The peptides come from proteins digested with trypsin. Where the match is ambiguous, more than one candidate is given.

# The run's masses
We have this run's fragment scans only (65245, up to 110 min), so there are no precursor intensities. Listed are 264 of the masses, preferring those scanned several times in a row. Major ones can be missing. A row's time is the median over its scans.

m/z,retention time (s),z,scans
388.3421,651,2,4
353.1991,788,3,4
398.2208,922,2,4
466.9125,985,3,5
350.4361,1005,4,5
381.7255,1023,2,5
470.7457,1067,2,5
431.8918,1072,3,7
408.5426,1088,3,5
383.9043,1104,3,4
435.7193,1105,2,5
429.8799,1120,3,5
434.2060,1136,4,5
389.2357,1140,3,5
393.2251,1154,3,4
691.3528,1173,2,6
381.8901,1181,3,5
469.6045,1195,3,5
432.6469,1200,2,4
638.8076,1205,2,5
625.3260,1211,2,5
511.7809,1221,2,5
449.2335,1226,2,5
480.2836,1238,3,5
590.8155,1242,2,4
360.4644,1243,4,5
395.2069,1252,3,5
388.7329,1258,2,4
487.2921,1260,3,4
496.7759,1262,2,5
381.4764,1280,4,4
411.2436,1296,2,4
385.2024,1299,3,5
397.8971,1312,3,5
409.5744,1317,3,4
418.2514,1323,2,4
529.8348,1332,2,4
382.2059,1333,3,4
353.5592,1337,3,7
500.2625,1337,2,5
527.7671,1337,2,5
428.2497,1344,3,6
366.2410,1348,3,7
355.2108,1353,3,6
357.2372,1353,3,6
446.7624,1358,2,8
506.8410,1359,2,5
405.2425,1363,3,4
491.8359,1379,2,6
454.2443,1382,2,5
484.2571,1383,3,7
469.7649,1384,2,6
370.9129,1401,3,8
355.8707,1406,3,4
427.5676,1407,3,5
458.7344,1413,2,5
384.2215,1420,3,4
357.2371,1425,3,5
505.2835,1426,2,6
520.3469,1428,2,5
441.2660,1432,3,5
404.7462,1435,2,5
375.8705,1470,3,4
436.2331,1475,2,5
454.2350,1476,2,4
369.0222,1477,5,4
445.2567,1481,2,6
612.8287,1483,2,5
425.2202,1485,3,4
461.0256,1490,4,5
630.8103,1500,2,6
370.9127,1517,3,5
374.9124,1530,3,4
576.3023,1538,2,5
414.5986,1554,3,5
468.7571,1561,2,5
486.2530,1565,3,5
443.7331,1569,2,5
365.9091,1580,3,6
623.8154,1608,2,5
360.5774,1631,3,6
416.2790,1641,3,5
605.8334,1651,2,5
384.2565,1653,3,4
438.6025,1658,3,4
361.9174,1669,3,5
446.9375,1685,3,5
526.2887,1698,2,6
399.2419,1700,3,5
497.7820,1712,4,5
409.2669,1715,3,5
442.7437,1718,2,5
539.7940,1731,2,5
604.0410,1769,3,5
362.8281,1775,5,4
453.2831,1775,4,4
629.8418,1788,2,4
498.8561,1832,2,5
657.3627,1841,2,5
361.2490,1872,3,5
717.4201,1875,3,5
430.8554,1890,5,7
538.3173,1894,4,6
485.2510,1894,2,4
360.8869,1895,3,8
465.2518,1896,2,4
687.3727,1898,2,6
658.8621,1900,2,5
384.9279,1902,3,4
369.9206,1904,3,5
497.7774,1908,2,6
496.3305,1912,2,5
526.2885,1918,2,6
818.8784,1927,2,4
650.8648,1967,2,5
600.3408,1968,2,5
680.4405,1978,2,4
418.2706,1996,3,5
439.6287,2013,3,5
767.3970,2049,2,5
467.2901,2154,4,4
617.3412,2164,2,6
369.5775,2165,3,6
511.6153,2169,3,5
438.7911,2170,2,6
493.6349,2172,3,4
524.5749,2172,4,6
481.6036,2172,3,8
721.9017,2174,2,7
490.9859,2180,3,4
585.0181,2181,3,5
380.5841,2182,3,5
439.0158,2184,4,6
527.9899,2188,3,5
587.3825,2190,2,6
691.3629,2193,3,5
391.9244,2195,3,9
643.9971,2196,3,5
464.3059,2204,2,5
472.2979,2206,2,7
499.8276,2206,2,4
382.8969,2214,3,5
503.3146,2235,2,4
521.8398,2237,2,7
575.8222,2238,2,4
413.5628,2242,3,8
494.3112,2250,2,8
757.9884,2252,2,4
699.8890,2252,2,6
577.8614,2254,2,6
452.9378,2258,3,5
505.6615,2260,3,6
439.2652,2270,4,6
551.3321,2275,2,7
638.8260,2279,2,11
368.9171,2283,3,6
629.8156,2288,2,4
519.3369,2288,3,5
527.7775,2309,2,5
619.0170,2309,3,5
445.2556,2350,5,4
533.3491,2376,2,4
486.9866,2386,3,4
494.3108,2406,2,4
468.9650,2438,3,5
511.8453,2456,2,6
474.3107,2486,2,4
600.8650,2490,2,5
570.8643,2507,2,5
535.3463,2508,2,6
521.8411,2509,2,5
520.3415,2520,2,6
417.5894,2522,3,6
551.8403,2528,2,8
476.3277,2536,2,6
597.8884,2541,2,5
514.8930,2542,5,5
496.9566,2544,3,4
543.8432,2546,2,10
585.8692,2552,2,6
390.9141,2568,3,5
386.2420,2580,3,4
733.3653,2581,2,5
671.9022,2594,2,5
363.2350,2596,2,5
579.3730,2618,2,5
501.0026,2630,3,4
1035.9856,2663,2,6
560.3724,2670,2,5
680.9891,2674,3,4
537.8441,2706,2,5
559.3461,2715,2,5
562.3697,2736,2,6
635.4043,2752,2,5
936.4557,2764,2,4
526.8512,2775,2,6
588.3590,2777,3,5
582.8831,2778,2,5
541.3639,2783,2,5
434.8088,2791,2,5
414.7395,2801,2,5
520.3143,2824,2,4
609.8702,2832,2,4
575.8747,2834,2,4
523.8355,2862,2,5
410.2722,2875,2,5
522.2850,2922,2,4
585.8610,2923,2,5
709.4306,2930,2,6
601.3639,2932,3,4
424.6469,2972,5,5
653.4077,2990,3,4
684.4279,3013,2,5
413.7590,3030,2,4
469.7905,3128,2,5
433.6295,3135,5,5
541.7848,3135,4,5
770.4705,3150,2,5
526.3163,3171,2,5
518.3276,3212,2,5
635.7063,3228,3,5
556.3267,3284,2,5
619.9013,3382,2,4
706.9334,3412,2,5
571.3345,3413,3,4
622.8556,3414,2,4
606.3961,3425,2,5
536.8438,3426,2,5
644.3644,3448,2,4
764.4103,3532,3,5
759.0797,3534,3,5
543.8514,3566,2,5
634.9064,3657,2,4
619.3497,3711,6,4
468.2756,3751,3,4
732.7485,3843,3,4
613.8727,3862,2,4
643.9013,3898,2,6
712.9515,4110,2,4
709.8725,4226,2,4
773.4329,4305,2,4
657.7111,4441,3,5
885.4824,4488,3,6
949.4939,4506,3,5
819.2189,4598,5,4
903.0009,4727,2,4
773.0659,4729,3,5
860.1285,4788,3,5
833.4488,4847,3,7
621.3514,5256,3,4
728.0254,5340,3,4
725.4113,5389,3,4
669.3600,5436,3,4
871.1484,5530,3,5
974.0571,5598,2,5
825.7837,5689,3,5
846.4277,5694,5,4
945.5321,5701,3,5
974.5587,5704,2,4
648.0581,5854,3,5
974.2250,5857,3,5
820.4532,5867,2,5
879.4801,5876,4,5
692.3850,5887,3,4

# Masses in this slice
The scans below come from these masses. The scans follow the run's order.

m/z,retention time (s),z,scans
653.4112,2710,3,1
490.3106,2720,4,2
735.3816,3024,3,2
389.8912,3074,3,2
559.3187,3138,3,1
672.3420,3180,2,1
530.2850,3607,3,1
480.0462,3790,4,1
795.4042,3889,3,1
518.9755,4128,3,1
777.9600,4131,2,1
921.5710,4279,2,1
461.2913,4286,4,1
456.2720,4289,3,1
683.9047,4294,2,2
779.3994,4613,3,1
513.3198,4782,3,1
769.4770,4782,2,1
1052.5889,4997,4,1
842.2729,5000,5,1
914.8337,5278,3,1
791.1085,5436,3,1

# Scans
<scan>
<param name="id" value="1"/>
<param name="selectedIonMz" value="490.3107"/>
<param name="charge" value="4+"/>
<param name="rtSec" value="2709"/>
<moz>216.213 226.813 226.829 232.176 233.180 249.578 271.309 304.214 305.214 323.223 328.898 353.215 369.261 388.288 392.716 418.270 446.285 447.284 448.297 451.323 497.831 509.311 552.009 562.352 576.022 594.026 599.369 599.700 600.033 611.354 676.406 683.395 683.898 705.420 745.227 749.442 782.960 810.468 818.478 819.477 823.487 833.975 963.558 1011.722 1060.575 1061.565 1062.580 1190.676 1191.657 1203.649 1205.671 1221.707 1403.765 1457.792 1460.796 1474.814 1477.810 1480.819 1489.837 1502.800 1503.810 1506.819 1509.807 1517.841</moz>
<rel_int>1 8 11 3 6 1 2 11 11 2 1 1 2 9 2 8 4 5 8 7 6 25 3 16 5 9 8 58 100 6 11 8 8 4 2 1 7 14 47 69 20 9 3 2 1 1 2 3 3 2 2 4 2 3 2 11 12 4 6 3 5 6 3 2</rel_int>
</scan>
Possible sequences:
1. [+304.2071]-K[+304.2071]ASVEIDRK[+304.2071], 0.90
Identified fragments: y1 (451.32), y2^2 (304.21), y4^2 (418.27), y8 (1221.71), y8^2 (611.35), b1^2 (369.26), b3^2 (448.30), b4^2 (497.83), b5^2 (562.35), b7^2 (676.41), y3-17 (705.42), y3-17^2 (353.22), intact tag (305.21)

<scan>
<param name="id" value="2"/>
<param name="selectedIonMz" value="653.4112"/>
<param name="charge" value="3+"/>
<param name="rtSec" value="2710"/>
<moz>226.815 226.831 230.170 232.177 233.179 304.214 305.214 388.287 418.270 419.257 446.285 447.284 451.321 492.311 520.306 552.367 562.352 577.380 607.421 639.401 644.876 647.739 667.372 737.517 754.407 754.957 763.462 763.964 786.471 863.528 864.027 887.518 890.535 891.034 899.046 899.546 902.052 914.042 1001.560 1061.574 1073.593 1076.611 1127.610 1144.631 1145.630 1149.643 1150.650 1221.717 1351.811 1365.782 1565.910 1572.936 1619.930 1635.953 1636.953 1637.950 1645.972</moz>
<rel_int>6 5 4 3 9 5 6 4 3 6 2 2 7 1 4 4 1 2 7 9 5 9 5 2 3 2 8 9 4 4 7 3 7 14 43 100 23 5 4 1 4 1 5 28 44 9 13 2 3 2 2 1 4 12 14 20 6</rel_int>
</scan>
Same neutral mass as scan 1, at another charge and at about the same time. Recurring here: scan 1's b5^2, y1, y2^2, y4^2 and y8.
Possible sequences:
1. [+304.2071]-K[+304.2071]ASVEIDRK[+304.2071], 0.85
Identified fragments: y1 (451.32), y2 (607.42), y2^2 (304.21), y4^2 (418.27), y8 (1221.72), b1 (737.52), b5^2 (562.35), b7 (1351.81), parent-17^3 (647.74), intact tag (305.21)

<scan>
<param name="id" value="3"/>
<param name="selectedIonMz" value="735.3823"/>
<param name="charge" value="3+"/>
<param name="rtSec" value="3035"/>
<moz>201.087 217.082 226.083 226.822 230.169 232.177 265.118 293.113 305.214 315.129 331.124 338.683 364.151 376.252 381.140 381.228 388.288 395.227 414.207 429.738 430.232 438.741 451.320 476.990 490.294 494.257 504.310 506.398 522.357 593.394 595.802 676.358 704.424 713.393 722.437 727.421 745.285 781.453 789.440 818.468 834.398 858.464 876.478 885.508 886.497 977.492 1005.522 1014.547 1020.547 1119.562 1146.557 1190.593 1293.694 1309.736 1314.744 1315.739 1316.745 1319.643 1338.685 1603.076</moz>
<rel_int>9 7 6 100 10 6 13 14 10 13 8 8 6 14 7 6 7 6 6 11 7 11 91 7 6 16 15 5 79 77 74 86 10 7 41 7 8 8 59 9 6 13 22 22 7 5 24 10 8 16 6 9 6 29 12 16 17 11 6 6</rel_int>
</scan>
Possible sequences:
1. [+304.2071]-AQGDISENAEYEAAK[+304.2071], 0.99
Identified fragments: y1 (451.32), y2 (522.36), y3 (593.39), y4 (722.44), y5 (885.51), y6 (1014.55), b1 (376.25), b2 (504.31), b4 (676.36), b5 (789.44), b6 (876.48), b7 (1005.52), b8 (1119.56), b9 (1190.59), b10 (1319.64), y4-18 (704.42), b6-18 (858.46), int(AE) (201.09), int(SE) (217.08), int(EY-28) (265.12), int(EY) (293.11), int(ENA) (315.13), int(SEN) (331.12), int(AEY) (364.15), intact tag (305.21)

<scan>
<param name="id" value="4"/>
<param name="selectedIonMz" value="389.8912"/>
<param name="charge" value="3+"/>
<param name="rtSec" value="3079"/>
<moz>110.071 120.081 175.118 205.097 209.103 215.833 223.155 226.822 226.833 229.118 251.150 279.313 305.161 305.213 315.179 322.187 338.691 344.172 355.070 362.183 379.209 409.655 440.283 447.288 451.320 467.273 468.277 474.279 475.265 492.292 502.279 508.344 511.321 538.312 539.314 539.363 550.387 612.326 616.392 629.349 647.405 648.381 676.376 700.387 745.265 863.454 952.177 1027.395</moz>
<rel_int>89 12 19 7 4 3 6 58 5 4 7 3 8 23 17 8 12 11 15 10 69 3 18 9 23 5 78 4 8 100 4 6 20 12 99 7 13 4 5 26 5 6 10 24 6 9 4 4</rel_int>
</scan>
Possible sequences:
1. [+304.2071]-YAHLGFR, 0.99
Identified fragments: y1 (175.12), y2 (322.19), y3 (379.21), y4 (492.29), y5 (629.35), y5^2 (315.18), y6 (700.39), b1 (468.28), b2 (539.31), b3 (676.38), b3^2 (338.69), y2-17 (305.16), y3-17 (362.18), y4-18 (474.28), y4-17 (475.27), y5-17 (612.33), a1 (440.28), a2 (511.32), a3 (648.38), int(GF) (205.10), int(AH) (209.10), int(HL-28) (223.16), int(HL) (251.15), immonium H (110.07), immonium F (120.08), intact tag (305.21)

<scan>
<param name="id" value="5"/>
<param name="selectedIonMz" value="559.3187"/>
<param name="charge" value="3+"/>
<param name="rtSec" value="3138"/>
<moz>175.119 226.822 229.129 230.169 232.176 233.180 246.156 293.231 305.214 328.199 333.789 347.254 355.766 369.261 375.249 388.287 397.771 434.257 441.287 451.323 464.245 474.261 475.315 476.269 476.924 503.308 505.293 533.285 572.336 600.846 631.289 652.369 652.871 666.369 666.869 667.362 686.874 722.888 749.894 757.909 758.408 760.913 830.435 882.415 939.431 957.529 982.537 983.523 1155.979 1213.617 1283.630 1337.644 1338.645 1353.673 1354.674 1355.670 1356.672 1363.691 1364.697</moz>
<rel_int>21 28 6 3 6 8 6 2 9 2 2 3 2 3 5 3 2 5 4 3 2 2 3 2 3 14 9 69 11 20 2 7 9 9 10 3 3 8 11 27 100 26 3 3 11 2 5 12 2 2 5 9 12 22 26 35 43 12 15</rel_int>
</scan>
Possible sequences:
1. [+304.2071]-K[+304.2071]GSFN[+0.9840]GMVAR, 0.99
Identified fragments: y1 (175.12), y2 (246.16), y4 (476.27), y5 (533.29), y8 (882.42), y9 (939.43), b1^2 (369.26), b2^2 (397.77), b3^2 (441.29), b5^2 (572.34), b6^2 (600.85), b7^2 (666.37), y2-17 (229.13), y3-17 (328.20), y6-17 (631.29), intact tag (305.21), b7^2 isotope (666.87)

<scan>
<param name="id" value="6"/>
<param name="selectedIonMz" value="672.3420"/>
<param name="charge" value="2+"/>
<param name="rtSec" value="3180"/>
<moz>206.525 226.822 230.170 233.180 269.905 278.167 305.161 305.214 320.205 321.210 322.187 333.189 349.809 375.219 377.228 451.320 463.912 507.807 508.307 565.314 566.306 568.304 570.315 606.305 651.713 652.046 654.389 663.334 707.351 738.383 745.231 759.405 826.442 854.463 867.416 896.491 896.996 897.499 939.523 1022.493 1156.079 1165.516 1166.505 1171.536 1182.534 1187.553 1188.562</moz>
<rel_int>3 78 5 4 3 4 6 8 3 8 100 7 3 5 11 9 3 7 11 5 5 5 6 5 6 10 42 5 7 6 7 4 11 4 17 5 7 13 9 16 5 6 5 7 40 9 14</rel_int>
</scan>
Possible sequences:
1. [+304.2071]-GDETLSDFR, 0.95
Identified fragments: y2 (322.19), y6 (738.38), y7 (867.42), b3 (606.31), b4 (707.35), b7 (1022.49), y2-17 (305.16), parent-18^2 (663.33), intact tag (305.21)

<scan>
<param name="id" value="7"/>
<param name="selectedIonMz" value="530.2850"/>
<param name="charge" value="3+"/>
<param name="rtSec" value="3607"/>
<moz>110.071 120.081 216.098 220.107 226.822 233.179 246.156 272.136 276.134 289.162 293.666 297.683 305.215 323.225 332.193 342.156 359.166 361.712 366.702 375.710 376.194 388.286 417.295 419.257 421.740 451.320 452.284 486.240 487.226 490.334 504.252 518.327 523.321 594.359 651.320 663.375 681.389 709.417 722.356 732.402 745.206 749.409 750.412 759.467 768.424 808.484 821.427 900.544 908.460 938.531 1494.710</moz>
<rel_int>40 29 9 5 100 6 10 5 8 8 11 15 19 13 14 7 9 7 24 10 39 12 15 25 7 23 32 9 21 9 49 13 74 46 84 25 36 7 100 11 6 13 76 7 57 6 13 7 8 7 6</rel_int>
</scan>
Possible sequences:
1. [+304.2071]-FAASSVAFQSGGR, 0.99
Identified fragments: y3 (289.16), y4 (376.19), y5 (504.25), y6 (651.32), y7 (722.36), y8 (821.43), y9 (908.46), b1 (452.28), b2 (523.32), b3 (594.36), b4 (681.39), b5 (768.42), b7 (938.53), y3-17 (272.14), y4-17 (359.17), y5-18 (486.24), y5-17 (487.23), b4-18 (663.38), b5-18 (750.41), int(QS) (216.10), int(FQ) (276.13), immonium F (120.08), intact tag (305.22)

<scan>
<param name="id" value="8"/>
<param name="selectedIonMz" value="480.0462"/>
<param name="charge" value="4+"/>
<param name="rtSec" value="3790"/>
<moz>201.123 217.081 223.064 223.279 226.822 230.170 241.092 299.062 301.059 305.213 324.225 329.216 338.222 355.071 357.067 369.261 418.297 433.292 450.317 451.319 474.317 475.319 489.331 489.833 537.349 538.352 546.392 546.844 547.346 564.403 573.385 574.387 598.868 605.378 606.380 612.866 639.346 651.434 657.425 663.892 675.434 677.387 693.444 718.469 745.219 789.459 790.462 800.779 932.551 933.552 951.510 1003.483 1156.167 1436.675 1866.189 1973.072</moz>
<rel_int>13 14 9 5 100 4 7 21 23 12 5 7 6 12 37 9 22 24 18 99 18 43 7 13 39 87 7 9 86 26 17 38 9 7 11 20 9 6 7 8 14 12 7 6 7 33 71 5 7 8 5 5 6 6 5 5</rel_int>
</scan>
Possible sequences:
1. [+304.2071]-K[+304.2071]AGIDMELK[+304.2071], 0.99
Identified fragments: y1 (451.32), y2 (564.40), y3 (693.44), b1^2 (369.26), b3^2 (433.29), b4^2 (489.83), b5^2 (547.35), b6^2 (612.87), b7^2 (677.39), y2-18 (546.39), y3-18 (675.43), y3-18^2 (338.22), intact tag (305.21)

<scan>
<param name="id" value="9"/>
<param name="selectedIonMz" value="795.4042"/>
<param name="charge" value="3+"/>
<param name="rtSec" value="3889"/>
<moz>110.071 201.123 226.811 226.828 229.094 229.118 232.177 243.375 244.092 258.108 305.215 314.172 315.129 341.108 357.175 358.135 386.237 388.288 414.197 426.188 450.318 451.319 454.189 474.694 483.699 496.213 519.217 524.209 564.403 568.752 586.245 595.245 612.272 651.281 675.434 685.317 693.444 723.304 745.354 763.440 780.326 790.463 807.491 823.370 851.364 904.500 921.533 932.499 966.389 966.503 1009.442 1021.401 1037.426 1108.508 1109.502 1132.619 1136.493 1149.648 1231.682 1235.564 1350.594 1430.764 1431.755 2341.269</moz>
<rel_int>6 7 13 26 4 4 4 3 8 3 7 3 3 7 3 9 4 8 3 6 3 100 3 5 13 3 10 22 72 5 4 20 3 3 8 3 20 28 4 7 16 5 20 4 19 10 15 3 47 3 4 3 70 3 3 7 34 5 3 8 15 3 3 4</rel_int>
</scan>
Possible sequences:
1. [+42.0106]-SEQHAQGADAVVDLNNELK[+304.2071], 0.99
Identified fragments: y1 (451.32), y2 (564.40), y3 (693.44), y4 (807.49), y5 (921.53), y7 (1149.65), b4 (524.21), b5 (595.25), b6 (723.30), b7 (780.33), b8 (851.36), b8^2 (426.19), b9 (966.39), b9^2 (483.70), b10 (1037.43), b10^2 (519.22), b11 (1136.49), b11^2 (568.75), b12 (1235.56), b13 (1350.59), y3-18 (675.43), y4-17 (790.46), y5-17 (904.50), y7-17 (1132.62), y8-17 (1231.68), b9-18^2 (474.69), a4 (496.21), a8 (823.37), int(DL-28) (201.12), int(NN) (229.09), int(DL) (229.12), int(NE) (244.09), int(EQ) (258.11), int(VVD) (314.17), int(GADA) (315.13), int(NEL) (357.18), int(NNE) (358.14), immonium H (110.07), intact tag (305.22)

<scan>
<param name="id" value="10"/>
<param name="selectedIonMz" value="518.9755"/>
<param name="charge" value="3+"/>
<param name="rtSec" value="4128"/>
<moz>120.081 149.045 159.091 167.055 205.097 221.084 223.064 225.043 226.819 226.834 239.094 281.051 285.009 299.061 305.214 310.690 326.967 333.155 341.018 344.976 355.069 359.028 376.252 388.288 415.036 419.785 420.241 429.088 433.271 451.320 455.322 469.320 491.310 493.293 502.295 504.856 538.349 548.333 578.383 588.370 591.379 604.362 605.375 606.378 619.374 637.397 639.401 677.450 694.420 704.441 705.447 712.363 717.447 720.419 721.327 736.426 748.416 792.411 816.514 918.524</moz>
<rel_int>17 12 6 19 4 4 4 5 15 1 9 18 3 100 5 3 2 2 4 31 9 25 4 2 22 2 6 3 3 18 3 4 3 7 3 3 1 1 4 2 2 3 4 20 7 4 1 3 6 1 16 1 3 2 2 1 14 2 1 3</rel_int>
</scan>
Possible sequences:
1. [+304.2071]-AGSVELGWK[+304.2071], 0.90
Identified fragments: y1 (451.32), y2 (637.40), y3 (694.42), b1 (376.25), b2 (433.27), b4 (619.37), b5 (748.42), b7 (918.52), y2-17^2 (310.69), b3-18 (502.30), a4 (591.38), a5 (720.42), immonium W (159.09), intact tag (305.21)

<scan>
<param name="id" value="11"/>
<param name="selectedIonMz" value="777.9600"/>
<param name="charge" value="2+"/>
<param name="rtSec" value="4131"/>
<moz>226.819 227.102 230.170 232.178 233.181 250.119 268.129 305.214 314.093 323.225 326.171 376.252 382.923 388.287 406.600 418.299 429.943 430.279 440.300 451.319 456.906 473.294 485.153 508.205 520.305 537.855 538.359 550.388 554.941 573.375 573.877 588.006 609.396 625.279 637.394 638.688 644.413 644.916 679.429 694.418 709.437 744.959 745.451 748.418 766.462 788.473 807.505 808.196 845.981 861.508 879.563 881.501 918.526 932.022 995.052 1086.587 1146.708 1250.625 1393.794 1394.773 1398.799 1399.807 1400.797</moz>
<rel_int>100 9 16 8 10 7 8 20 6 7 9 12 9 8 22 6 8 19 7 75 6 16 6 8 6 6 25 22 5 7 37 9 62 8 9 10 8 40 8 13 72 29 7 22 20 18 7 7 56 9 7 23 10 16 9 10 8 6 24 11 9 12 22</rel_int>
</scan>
Same neutral mass as scan 10, in a different charge state and at about the same time. Recurring here: that scan's b1, b5, b7, y1, y2 and y3.
Possible sequences:
1. [+304.2071]-AGSVELGWK[+304.2071], 0.99
Identified fragments: y1 (451.32), y2 (637.39), y3 (694.42), y4 (807.51), b1 (376.25), b3 (520.31), b5 (748.42), b6 (861.51), b7 (918.53), b8-18 (1086.59), intact tag (305.21)

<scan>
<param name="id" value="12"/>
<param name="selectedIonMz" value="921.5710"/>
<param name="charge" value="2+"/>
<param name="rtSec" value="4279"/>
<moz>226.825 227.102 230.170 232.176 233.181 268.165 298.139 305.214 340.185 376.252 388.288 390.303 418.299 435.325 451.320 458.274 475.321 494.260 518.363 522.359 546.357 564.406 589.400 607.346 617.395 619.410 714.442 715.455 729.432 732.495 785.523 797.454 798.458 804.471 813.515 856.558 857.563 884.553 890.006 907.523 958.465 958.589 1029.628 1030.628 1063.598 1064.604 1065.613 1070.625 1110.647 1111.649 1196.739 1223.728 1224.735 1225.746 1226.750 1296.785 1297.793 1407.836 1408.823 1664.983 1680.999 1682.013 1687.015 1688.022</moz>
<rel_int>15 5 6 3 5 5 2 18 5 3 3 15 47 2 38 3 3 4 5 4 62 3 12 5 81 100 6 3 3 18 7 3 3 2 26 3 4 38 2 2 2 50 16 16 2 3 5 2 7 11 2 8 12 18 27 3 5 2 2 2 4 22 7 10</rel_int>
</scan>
Possible sequences:
1. [+304.2071]-LQAPVAPELPAK[+304.2071], 0.99
Identified fragments: y1 (451.32), y2 (522.36), y3 (619.41), y4 (732.50), y6 (958.59), y7 (1029.63), y9 (1225.75), y10 (1296.79), b1 (418.30), b2 (546.36), b3 (617.40), b4 (714.44), b5 (813.52), b6 (884.55), b8 (1110.65), b9 (1223.73), a1 (390.30), a2 (518.36), a3 (589.40), a5 (785.52), a6 (856.56), int(PE) (227.10), int(APV) (268.17), int(APE) (298.14), int(PEL) (340.19), int(PVAPE) (494.26), int(PVAPEL) (607.35), intact tag (305.21), y7 isotope (1030.63), y9 isotope (1226.75)

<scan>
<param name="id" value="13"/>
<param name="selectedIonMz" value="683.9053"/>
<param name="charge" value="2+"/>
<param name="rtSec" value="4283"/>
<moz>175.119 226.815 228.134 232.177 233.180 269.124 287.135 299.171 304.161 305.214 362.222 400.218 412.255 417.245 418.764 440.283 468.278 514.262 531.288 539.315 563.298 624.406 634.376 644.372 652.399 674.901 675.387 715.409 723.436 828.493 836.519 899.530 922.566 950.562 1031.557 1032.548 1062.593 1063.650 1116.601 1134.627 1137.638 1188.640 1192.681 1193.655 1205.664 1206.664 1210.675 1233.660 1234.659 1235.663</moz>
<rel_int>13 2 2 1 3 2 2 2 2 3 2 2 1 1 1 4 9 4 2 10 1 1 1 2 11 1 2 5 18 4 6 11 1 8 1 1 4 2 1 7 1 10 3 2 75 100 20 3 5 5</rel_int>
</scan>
Possible sequences:
1. [+304.2071]-YAIALNLER, 0.99
Identified fragments: y1 (175.12), y2 (304.16), y3 (417.25), y4 (531.29), y5 (644.37), y6 (715.41), y7 (828.49), y8 (899.53), b1 (468.28), b2 (539.32), b3 (652.40), b4 (723.44), b5 (836.52), b6 (950.56), b7 (1063.65), b8 (1192.68), y2-17 (287.14), y3-17 (400.22), y4-17 (514.26), a1 (440.28), a3 (624.41), a6 (922.57), parent-18^2 (674.90), parent-17^2 (675.39), int(ALN) (299.17), int(IALN) (412.26), intact tag (305.21)

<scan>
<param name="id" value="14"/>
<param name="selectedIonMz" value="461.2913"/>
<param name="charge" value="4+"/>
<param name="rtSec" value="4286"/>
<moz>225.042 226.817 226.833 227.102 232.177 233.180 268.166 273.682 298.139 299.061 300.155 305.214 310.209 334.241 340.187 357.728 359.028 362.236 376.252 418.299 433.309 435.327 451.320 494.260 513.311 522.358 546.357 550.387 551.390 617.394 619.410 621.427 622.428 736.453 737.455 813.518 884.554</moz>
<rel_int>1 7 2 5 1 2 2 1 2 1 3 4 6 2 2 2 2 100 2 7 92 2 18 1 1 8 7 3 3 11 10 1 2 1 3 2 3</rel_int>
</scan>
The same neutral mass as scan 12, at another charge and at about the same time. Recurring here: that scan's b1, b2, b3, b5, b6, y1, y2 and y3.
Possible sequences:
1. [+304.2071]-LQAPVAPELPAK[+304.2071], 0.90
Identified fragments: y1 (451.32), y2 (522.36), y3 (619.41), y3^2 (310.21), b1 (418.30), b2 (546.36), b3 (617.39), b5 (813.52), b6 (884.55), y1-18 (433.31), int(APV) (268.17), int(APE) (298.14), int(PEL) (340.19), int(PVAPE) (494.26), intact tag (305.21)

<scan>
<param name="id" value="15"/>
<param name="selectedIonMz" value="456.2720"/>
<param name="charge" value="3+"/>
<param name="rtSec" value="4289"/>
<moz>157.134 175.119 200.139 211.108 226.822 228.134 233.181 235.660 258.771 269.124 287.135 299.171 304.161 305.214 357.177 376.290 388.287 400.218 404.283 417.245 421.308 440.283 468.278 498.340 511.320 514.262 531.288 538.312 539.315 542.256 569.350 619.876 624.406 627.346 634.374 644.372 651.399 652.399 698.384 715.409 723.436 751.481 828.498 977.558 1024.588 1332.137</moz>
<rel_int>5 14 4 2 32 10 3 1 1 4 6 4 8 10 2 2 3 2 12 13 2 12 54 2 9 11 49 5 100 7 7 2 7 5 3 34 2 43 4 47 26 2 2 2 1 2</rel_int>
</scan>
The same neutral mass as scan 13, at another charge and at about the same time. The peaks in common include scan 13's b4, y1, y2, y3, y4, y5, y6 and y7.
Possible sequences:
1. [+304.2071]-YAIALNLER, 0.99
Identified fragments: y1 (175.12), y2 (304.16), y3 (417.25), y4 (531.29), y5 (644.37), y6 (715.41), y7 (828.50), b1 (468.28), b2 (539.32), b3 (652.40), b4 (723.44), y2-17 (287.14), y3-17 (400.22), y4-17 (514.26), y5-17 (627.35), y6-17 (698.38), a1 (440.28), a2 (511.32), a3 (624.41), int(LN-28) (200.14), int(LN) (228.13), int(ALN) (299.17), int(NLE) (357.18), intact tag (305.21)

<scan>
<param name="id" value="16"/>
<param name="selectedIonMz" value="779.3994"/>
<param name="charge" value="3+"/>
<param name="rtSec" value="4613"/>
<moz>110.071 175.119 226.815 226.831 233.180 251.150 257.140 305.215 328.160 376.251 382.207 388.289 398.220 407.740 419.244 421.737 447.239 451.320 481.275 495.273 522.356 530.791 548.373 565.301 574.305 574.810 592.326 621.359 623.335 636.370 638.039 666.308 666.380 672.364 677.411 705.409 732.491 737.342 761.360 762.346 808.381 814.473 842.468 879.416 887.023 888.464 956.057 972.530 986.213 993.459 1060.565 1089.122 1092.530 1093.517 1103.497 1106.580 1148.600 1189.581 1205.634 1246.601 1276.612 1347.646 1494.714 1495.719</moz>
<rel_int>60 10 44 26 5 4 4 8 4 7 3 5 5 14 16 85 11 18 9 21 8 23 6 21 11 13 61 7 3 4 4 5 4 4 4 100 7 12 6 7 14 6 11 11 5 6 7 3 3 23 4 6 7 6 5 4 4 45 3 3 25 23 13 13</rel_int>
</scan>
Possible sequences:
1. [+304.2071]-ATDLHFASPVNAAAMMAASR, 0.99
Identified fragments: y1 (175.12), y6 (666.31), y7 (737.34), y8 (808.38), y9 (879.42), y10 (993.46), y11 (1092.53), y12 (1189.58), y13 (1276.61), y14 (1347.65), y15 (1494.71), b1 (376.25), b3 (592.33), b4 (705.41), b5 (842.47), b5^2 (421.74), b6^2 (495.27), b7 (1060.57), b7^2 (530.79), b8^2 (574.31), b10^2 (672.36), b8-18^2 (565.30), a4 (677.41), a5 (814.47), int(LH) (251.15), int(NAAA) (328.16), int(PVNA) (382.21), int(LHF) (398.22), immonium H (110.07), intact tag (305.22), b8^2 isotope (574.81), y15 isotope (1495.72)

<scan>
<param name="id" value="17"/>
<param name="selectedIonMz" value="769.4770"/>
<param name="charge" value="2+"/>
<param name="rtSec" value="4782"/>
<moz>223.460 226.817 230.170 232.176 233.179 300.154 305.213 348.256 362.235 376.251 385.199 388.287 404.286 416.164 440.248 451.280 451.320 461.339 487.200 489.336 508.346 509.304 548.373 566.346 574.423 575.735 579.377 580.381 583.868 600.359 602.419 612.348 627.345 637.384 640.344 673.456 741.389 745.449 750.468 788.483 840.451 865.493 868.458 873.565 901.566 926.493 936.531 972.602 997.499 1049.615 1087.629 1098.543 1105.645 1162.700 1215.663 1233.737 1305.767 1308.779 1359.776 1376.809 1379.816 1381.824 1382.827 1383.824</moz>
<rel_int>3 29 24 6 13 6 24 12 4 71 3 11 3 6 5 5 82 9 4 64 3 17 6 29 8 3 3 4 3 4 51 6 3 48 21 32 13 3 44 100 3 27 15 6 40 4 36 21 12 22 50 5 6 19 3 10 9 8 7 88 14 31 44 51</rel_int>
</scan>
Possible sequences:
1. [+304.2071]-ALLADIADK[+304.2071], 0.99
Identified fragments: y1 (451.32), y2 (566.35), y3 (637.38), y4 (750.47), y5 (865.49), y6 (936.53), y7 (1049.62), y8 (1162.70), b1 (376.25), b2 (489.34), b3 (602.42), b4 (673.46), b5 (788.48), b6 (901.57), b7 (972.60), b8 (1087.63), a1 (348.26), a2 (461.34), a3 (574.42), int(LAD) (300.15), intact tag (305.21)

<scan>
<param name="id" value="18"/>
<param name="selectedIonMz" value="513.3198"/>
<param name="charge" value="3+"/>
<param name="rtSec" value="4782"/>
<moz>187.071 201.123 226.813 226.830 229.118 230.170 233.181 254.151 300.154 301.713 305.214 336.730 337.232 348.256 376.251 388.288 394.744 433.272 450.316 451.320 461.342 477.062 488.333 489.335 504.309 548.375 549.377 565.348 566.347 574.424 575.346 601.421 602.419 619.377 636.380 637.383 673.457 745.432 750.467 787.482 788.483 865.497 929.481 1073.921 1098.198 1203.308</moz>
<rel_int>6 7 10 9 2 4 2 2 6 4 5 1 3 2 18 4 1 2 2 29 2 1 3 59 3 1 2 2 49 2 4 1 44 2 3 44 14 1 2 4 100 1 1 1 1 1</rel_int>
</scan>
Same neutral mass as scan 17, at another charge and at about the same time. The peaks in common include scan 17's b3, b4, b5, y1, y2, y3, y4 and y5.
Possible sequences:
1. [+304.2071]-ALLADIADK[+304.2071], 0.99
Identified fragments: y1 (451.32), y2 (566.35), y3 (637.38), y4 (750.47), y5 (865.50), b1 (376.25), b2 (489.34), b3 (602.42), b4 (673.46), b5 (788.48), y3-18 (619.38), a1 (348.26), a2 (461.34), a3 (574.42), int(AD) (187.07), int(DI-28) (201.12), int(DI) (229.12), int(LAD) (300.15), intact tag (305.21)

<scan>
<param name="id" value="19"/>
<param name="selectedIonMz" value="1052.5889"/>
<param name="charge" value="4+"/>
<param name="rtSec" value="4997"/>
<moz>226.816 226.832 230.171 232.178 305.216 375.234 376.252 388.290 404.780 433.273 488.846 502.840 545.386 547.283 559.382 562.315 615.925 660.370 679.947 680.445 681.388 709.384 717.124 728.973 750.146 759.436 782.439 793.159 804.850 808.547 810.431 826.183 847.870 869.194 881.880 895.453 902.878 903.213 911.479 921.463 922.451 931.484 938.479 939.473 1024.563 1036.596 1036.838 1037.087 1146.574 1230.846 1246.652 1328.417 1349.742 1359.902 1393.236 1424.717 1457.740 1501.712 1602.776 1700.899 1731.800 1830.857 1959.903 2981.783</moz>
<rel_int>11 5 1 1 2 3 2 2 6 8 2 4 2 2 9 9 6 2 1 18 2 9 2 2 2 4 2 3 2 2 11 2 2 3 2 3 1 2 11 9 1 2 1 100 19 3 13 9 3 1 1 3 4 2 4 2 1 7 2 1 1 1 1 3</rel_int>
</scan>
Possible sequences:
1. [+304.2071]-AK[+304.2071]PVLLEPIM[+15.9949]K[+304.2071]VEVETPEENTGDVIGDLSR, 0.99
Identified fragments: y3 (375.23), y5 (547.28), y6 (660.37), y7 (759.44), y9 (931.48), y11 (1146.57), y14 (1501.71), y16 (1731.80), y17 (1830.86), y18 (1959.90), y23^2 (1424.72), b1 (376.25), b2 (808.55), b2^2 (404.78), b4^2 (502.84), b5^2 (559.38), b6 (1230.85), b6^2 (615.93), b7^2 (680.45), b8^2 (728.97), b11^3 (717.12), b12^3 (750.15), b13^3 (793.16), b14^3 (826.18), b15^3 (869.19), b16^3 (902.88), intact tag (305.22), b16^3 isotope (903.21)

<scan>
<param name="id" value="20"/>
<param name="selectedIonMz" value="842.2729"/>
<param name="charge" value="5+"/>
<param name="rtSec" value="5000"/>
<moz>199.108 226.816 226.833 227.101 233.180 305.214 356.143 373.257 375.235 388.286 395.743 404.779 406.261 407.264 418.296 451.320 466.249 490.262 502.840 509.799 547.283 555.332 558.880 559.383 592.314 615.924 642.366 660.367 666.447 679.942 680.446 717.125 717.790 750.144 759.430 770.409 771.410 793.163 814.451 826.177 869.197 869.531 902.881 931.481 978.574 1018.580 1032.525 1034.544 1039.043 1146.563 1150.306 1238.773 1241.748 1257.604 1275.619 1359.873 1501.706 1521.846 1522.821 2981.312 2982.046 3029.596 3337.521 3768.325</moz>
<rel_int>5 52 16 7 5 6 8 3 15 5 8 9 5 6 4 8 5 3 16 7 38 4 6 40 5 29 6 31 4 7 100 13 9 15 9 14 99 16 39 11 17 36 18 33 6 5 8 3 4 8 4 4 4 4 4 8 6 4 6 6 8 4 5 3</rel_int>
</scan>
The same neutral mass as scan 19, at another charge and at about the same time. Recurring here: that scan's b16^3, y3, y5, y6, y7, y9, y11 and y14.
Possible sequences:
1. [+304.2071]-AK[+304.2071]PVLLEPIM[+15.9949]K[+304.2071]VEVETPEENTGDVIGDLSR, 0.99
Identified fragments: y3 (375.24), y4 (490.26), y5 (547.28), y6 (660.37), y7 (759.43), y9 (931.48), y9^2 (466.25), y10 (1032.53), y11 (1146.56), y12 (1275.62), y14 (1501.71), b2^2 (404.78), b4^2 (502.84), b5^2 (559.38), b6^2 (615.92), b7 (1359.87), b7^2 (680.45), b11^3 (717.13), b12^3 (750.14), b13^3 (793.16), b14^2 (1238.77), b14^3 (826.18), b15^3 (869.20), b16^3 (902.88), b23^3 (1150.31), y6-18 (642.37), y12-18 (1257.60), int(TP) (199.11), int(EP) (227.10), int(PEE) (356.14), intact tag (305.21), b15^3 isotope (869.53)

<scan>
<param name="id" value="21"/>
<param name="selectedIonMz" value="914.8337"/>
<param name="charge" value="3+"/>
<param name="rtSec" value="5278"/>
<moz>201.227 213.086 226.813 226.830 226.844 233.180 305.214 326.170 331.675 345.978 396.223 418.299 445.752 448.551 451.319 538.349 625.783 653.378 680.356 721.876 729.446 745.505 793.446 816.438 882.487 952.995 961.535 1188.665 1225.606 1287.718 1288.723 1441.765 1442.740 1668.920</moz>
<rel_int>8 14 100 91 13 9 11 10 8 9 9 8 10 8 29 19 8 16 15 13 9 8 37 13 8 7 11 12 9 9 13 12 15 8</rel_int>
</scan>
Possible sequences:
1. [+304.2071]-M[+15.9949]IDLPALNLPTGLEQYDSK[+304.2071], 0.99
Identified fragments: y1 (451.32), y2 (538.35), y3 (653.38), y4 (816.44), y10 (1441.77), b3 (680.36), b4 (793.45), b6 (961.54), b8 (1188.67), y13-18^2 (882.49), b4-64 (729.45), int(DLP) (326.17), int(PALN) (396.22), intact tag (305.21)

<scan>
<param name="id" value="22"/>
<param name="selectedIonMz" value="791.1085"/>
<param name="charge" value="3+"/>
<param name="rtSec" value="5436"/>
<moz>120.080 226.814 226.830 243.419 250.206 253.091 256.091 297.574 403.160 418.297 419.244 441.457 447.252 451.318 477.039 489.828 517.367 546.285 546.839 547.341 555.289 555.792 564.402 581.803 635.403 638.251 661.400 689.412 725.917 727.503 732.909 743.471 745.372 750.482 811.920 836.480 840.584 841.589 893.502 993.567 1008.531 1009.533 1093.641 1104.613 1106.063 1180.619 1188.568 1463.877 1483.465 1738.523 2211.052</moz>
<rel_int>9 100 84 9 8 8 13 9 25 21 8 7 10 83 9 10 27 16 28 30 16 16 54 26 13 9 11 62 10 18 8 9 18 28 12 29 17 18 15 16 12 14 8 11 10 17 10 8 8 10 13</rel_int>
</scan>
Possible sequences:
1. [+304.2071]-IDGVFGDTAVVNEWLK[+304.2071], 0.99
Identified fragments: y1 (451.32), y2 (564.40), y3 (750.48), y5 (993.57), b1 (418.30), b4 (689.41), b5 (836.48), b6 (893.50), b7 (1008.53), b9 (1180.62), immonium F (120.08), b7 isotope (1009.53)

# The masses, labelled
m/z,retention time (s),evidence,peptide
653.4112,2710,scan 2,[+304.2071]-K[+304.2071]ASVEIDRK[+304.2071]
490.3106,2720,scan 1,[+304.2071]-K[+304.2071]ASVEIDRK[+304.2071]
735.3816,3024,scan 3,[+304.2071]-AQGDISENAEYEAAK[+304.2071]
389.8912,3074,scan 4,[+304.2071]-YAHLGFR
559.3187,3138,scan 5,[+304.2071]-K[+304.2071]GSFN[+0.9840]GMVAR
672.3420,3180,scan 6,[+304.2071]-GDETLSDFR
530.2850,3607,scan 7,[+304.2071]-FAASSVAFQSGGR
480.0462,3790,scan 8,[+304.2071]-K[+304.2071]AGIDMELK[+304.2071]
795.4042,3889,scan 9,[+42.0106]-SEQHAQGADAVVDLNNELK[+304.2071]
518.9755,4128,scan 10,[+304.2071]-AGSVELGWK[+304.2071]
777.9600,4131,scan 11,[+304.2071]-AGSVELGWK[+304.2071]
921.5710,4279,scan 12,[+304.2071]-LQAPVAPELPAK[+304.2071]
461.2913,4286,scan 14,[+304.2071]-LQAPVAPELPAK[+304.2071]
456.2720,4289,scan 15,[+304.2071]-YAIALNLER
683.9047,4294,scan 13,[+304.2071]-YAIALNLER
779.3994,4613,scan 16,[+304.2071]-ATDLHFASPVNAAAMMAASR
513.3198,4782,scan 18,[+304.2071]-ALLADIADK[+304.2071]
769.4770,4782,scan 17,[+304.2071]-ALLADIADK[+304.2071]
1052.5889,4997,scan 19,[+304.2071]-AK[+304.2071]PVLLEPIM[+15.9949]K[+304.2071]VEVETPEENTGDVIGDLSR
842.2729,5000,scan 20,[+304.2071]-AK[+304.2071]PVLLEPIM[+15.9949]K[+304.2071]VEVETPEENTGDVIGDLSR
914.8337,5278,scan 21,[+304.2071]-M[+15.9949]IDLPALNLPTGLEQYDSK[+304.2071]
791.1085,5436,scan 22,[+304.2071]-IDGVFGDTAVVNEWLK[+304.2071]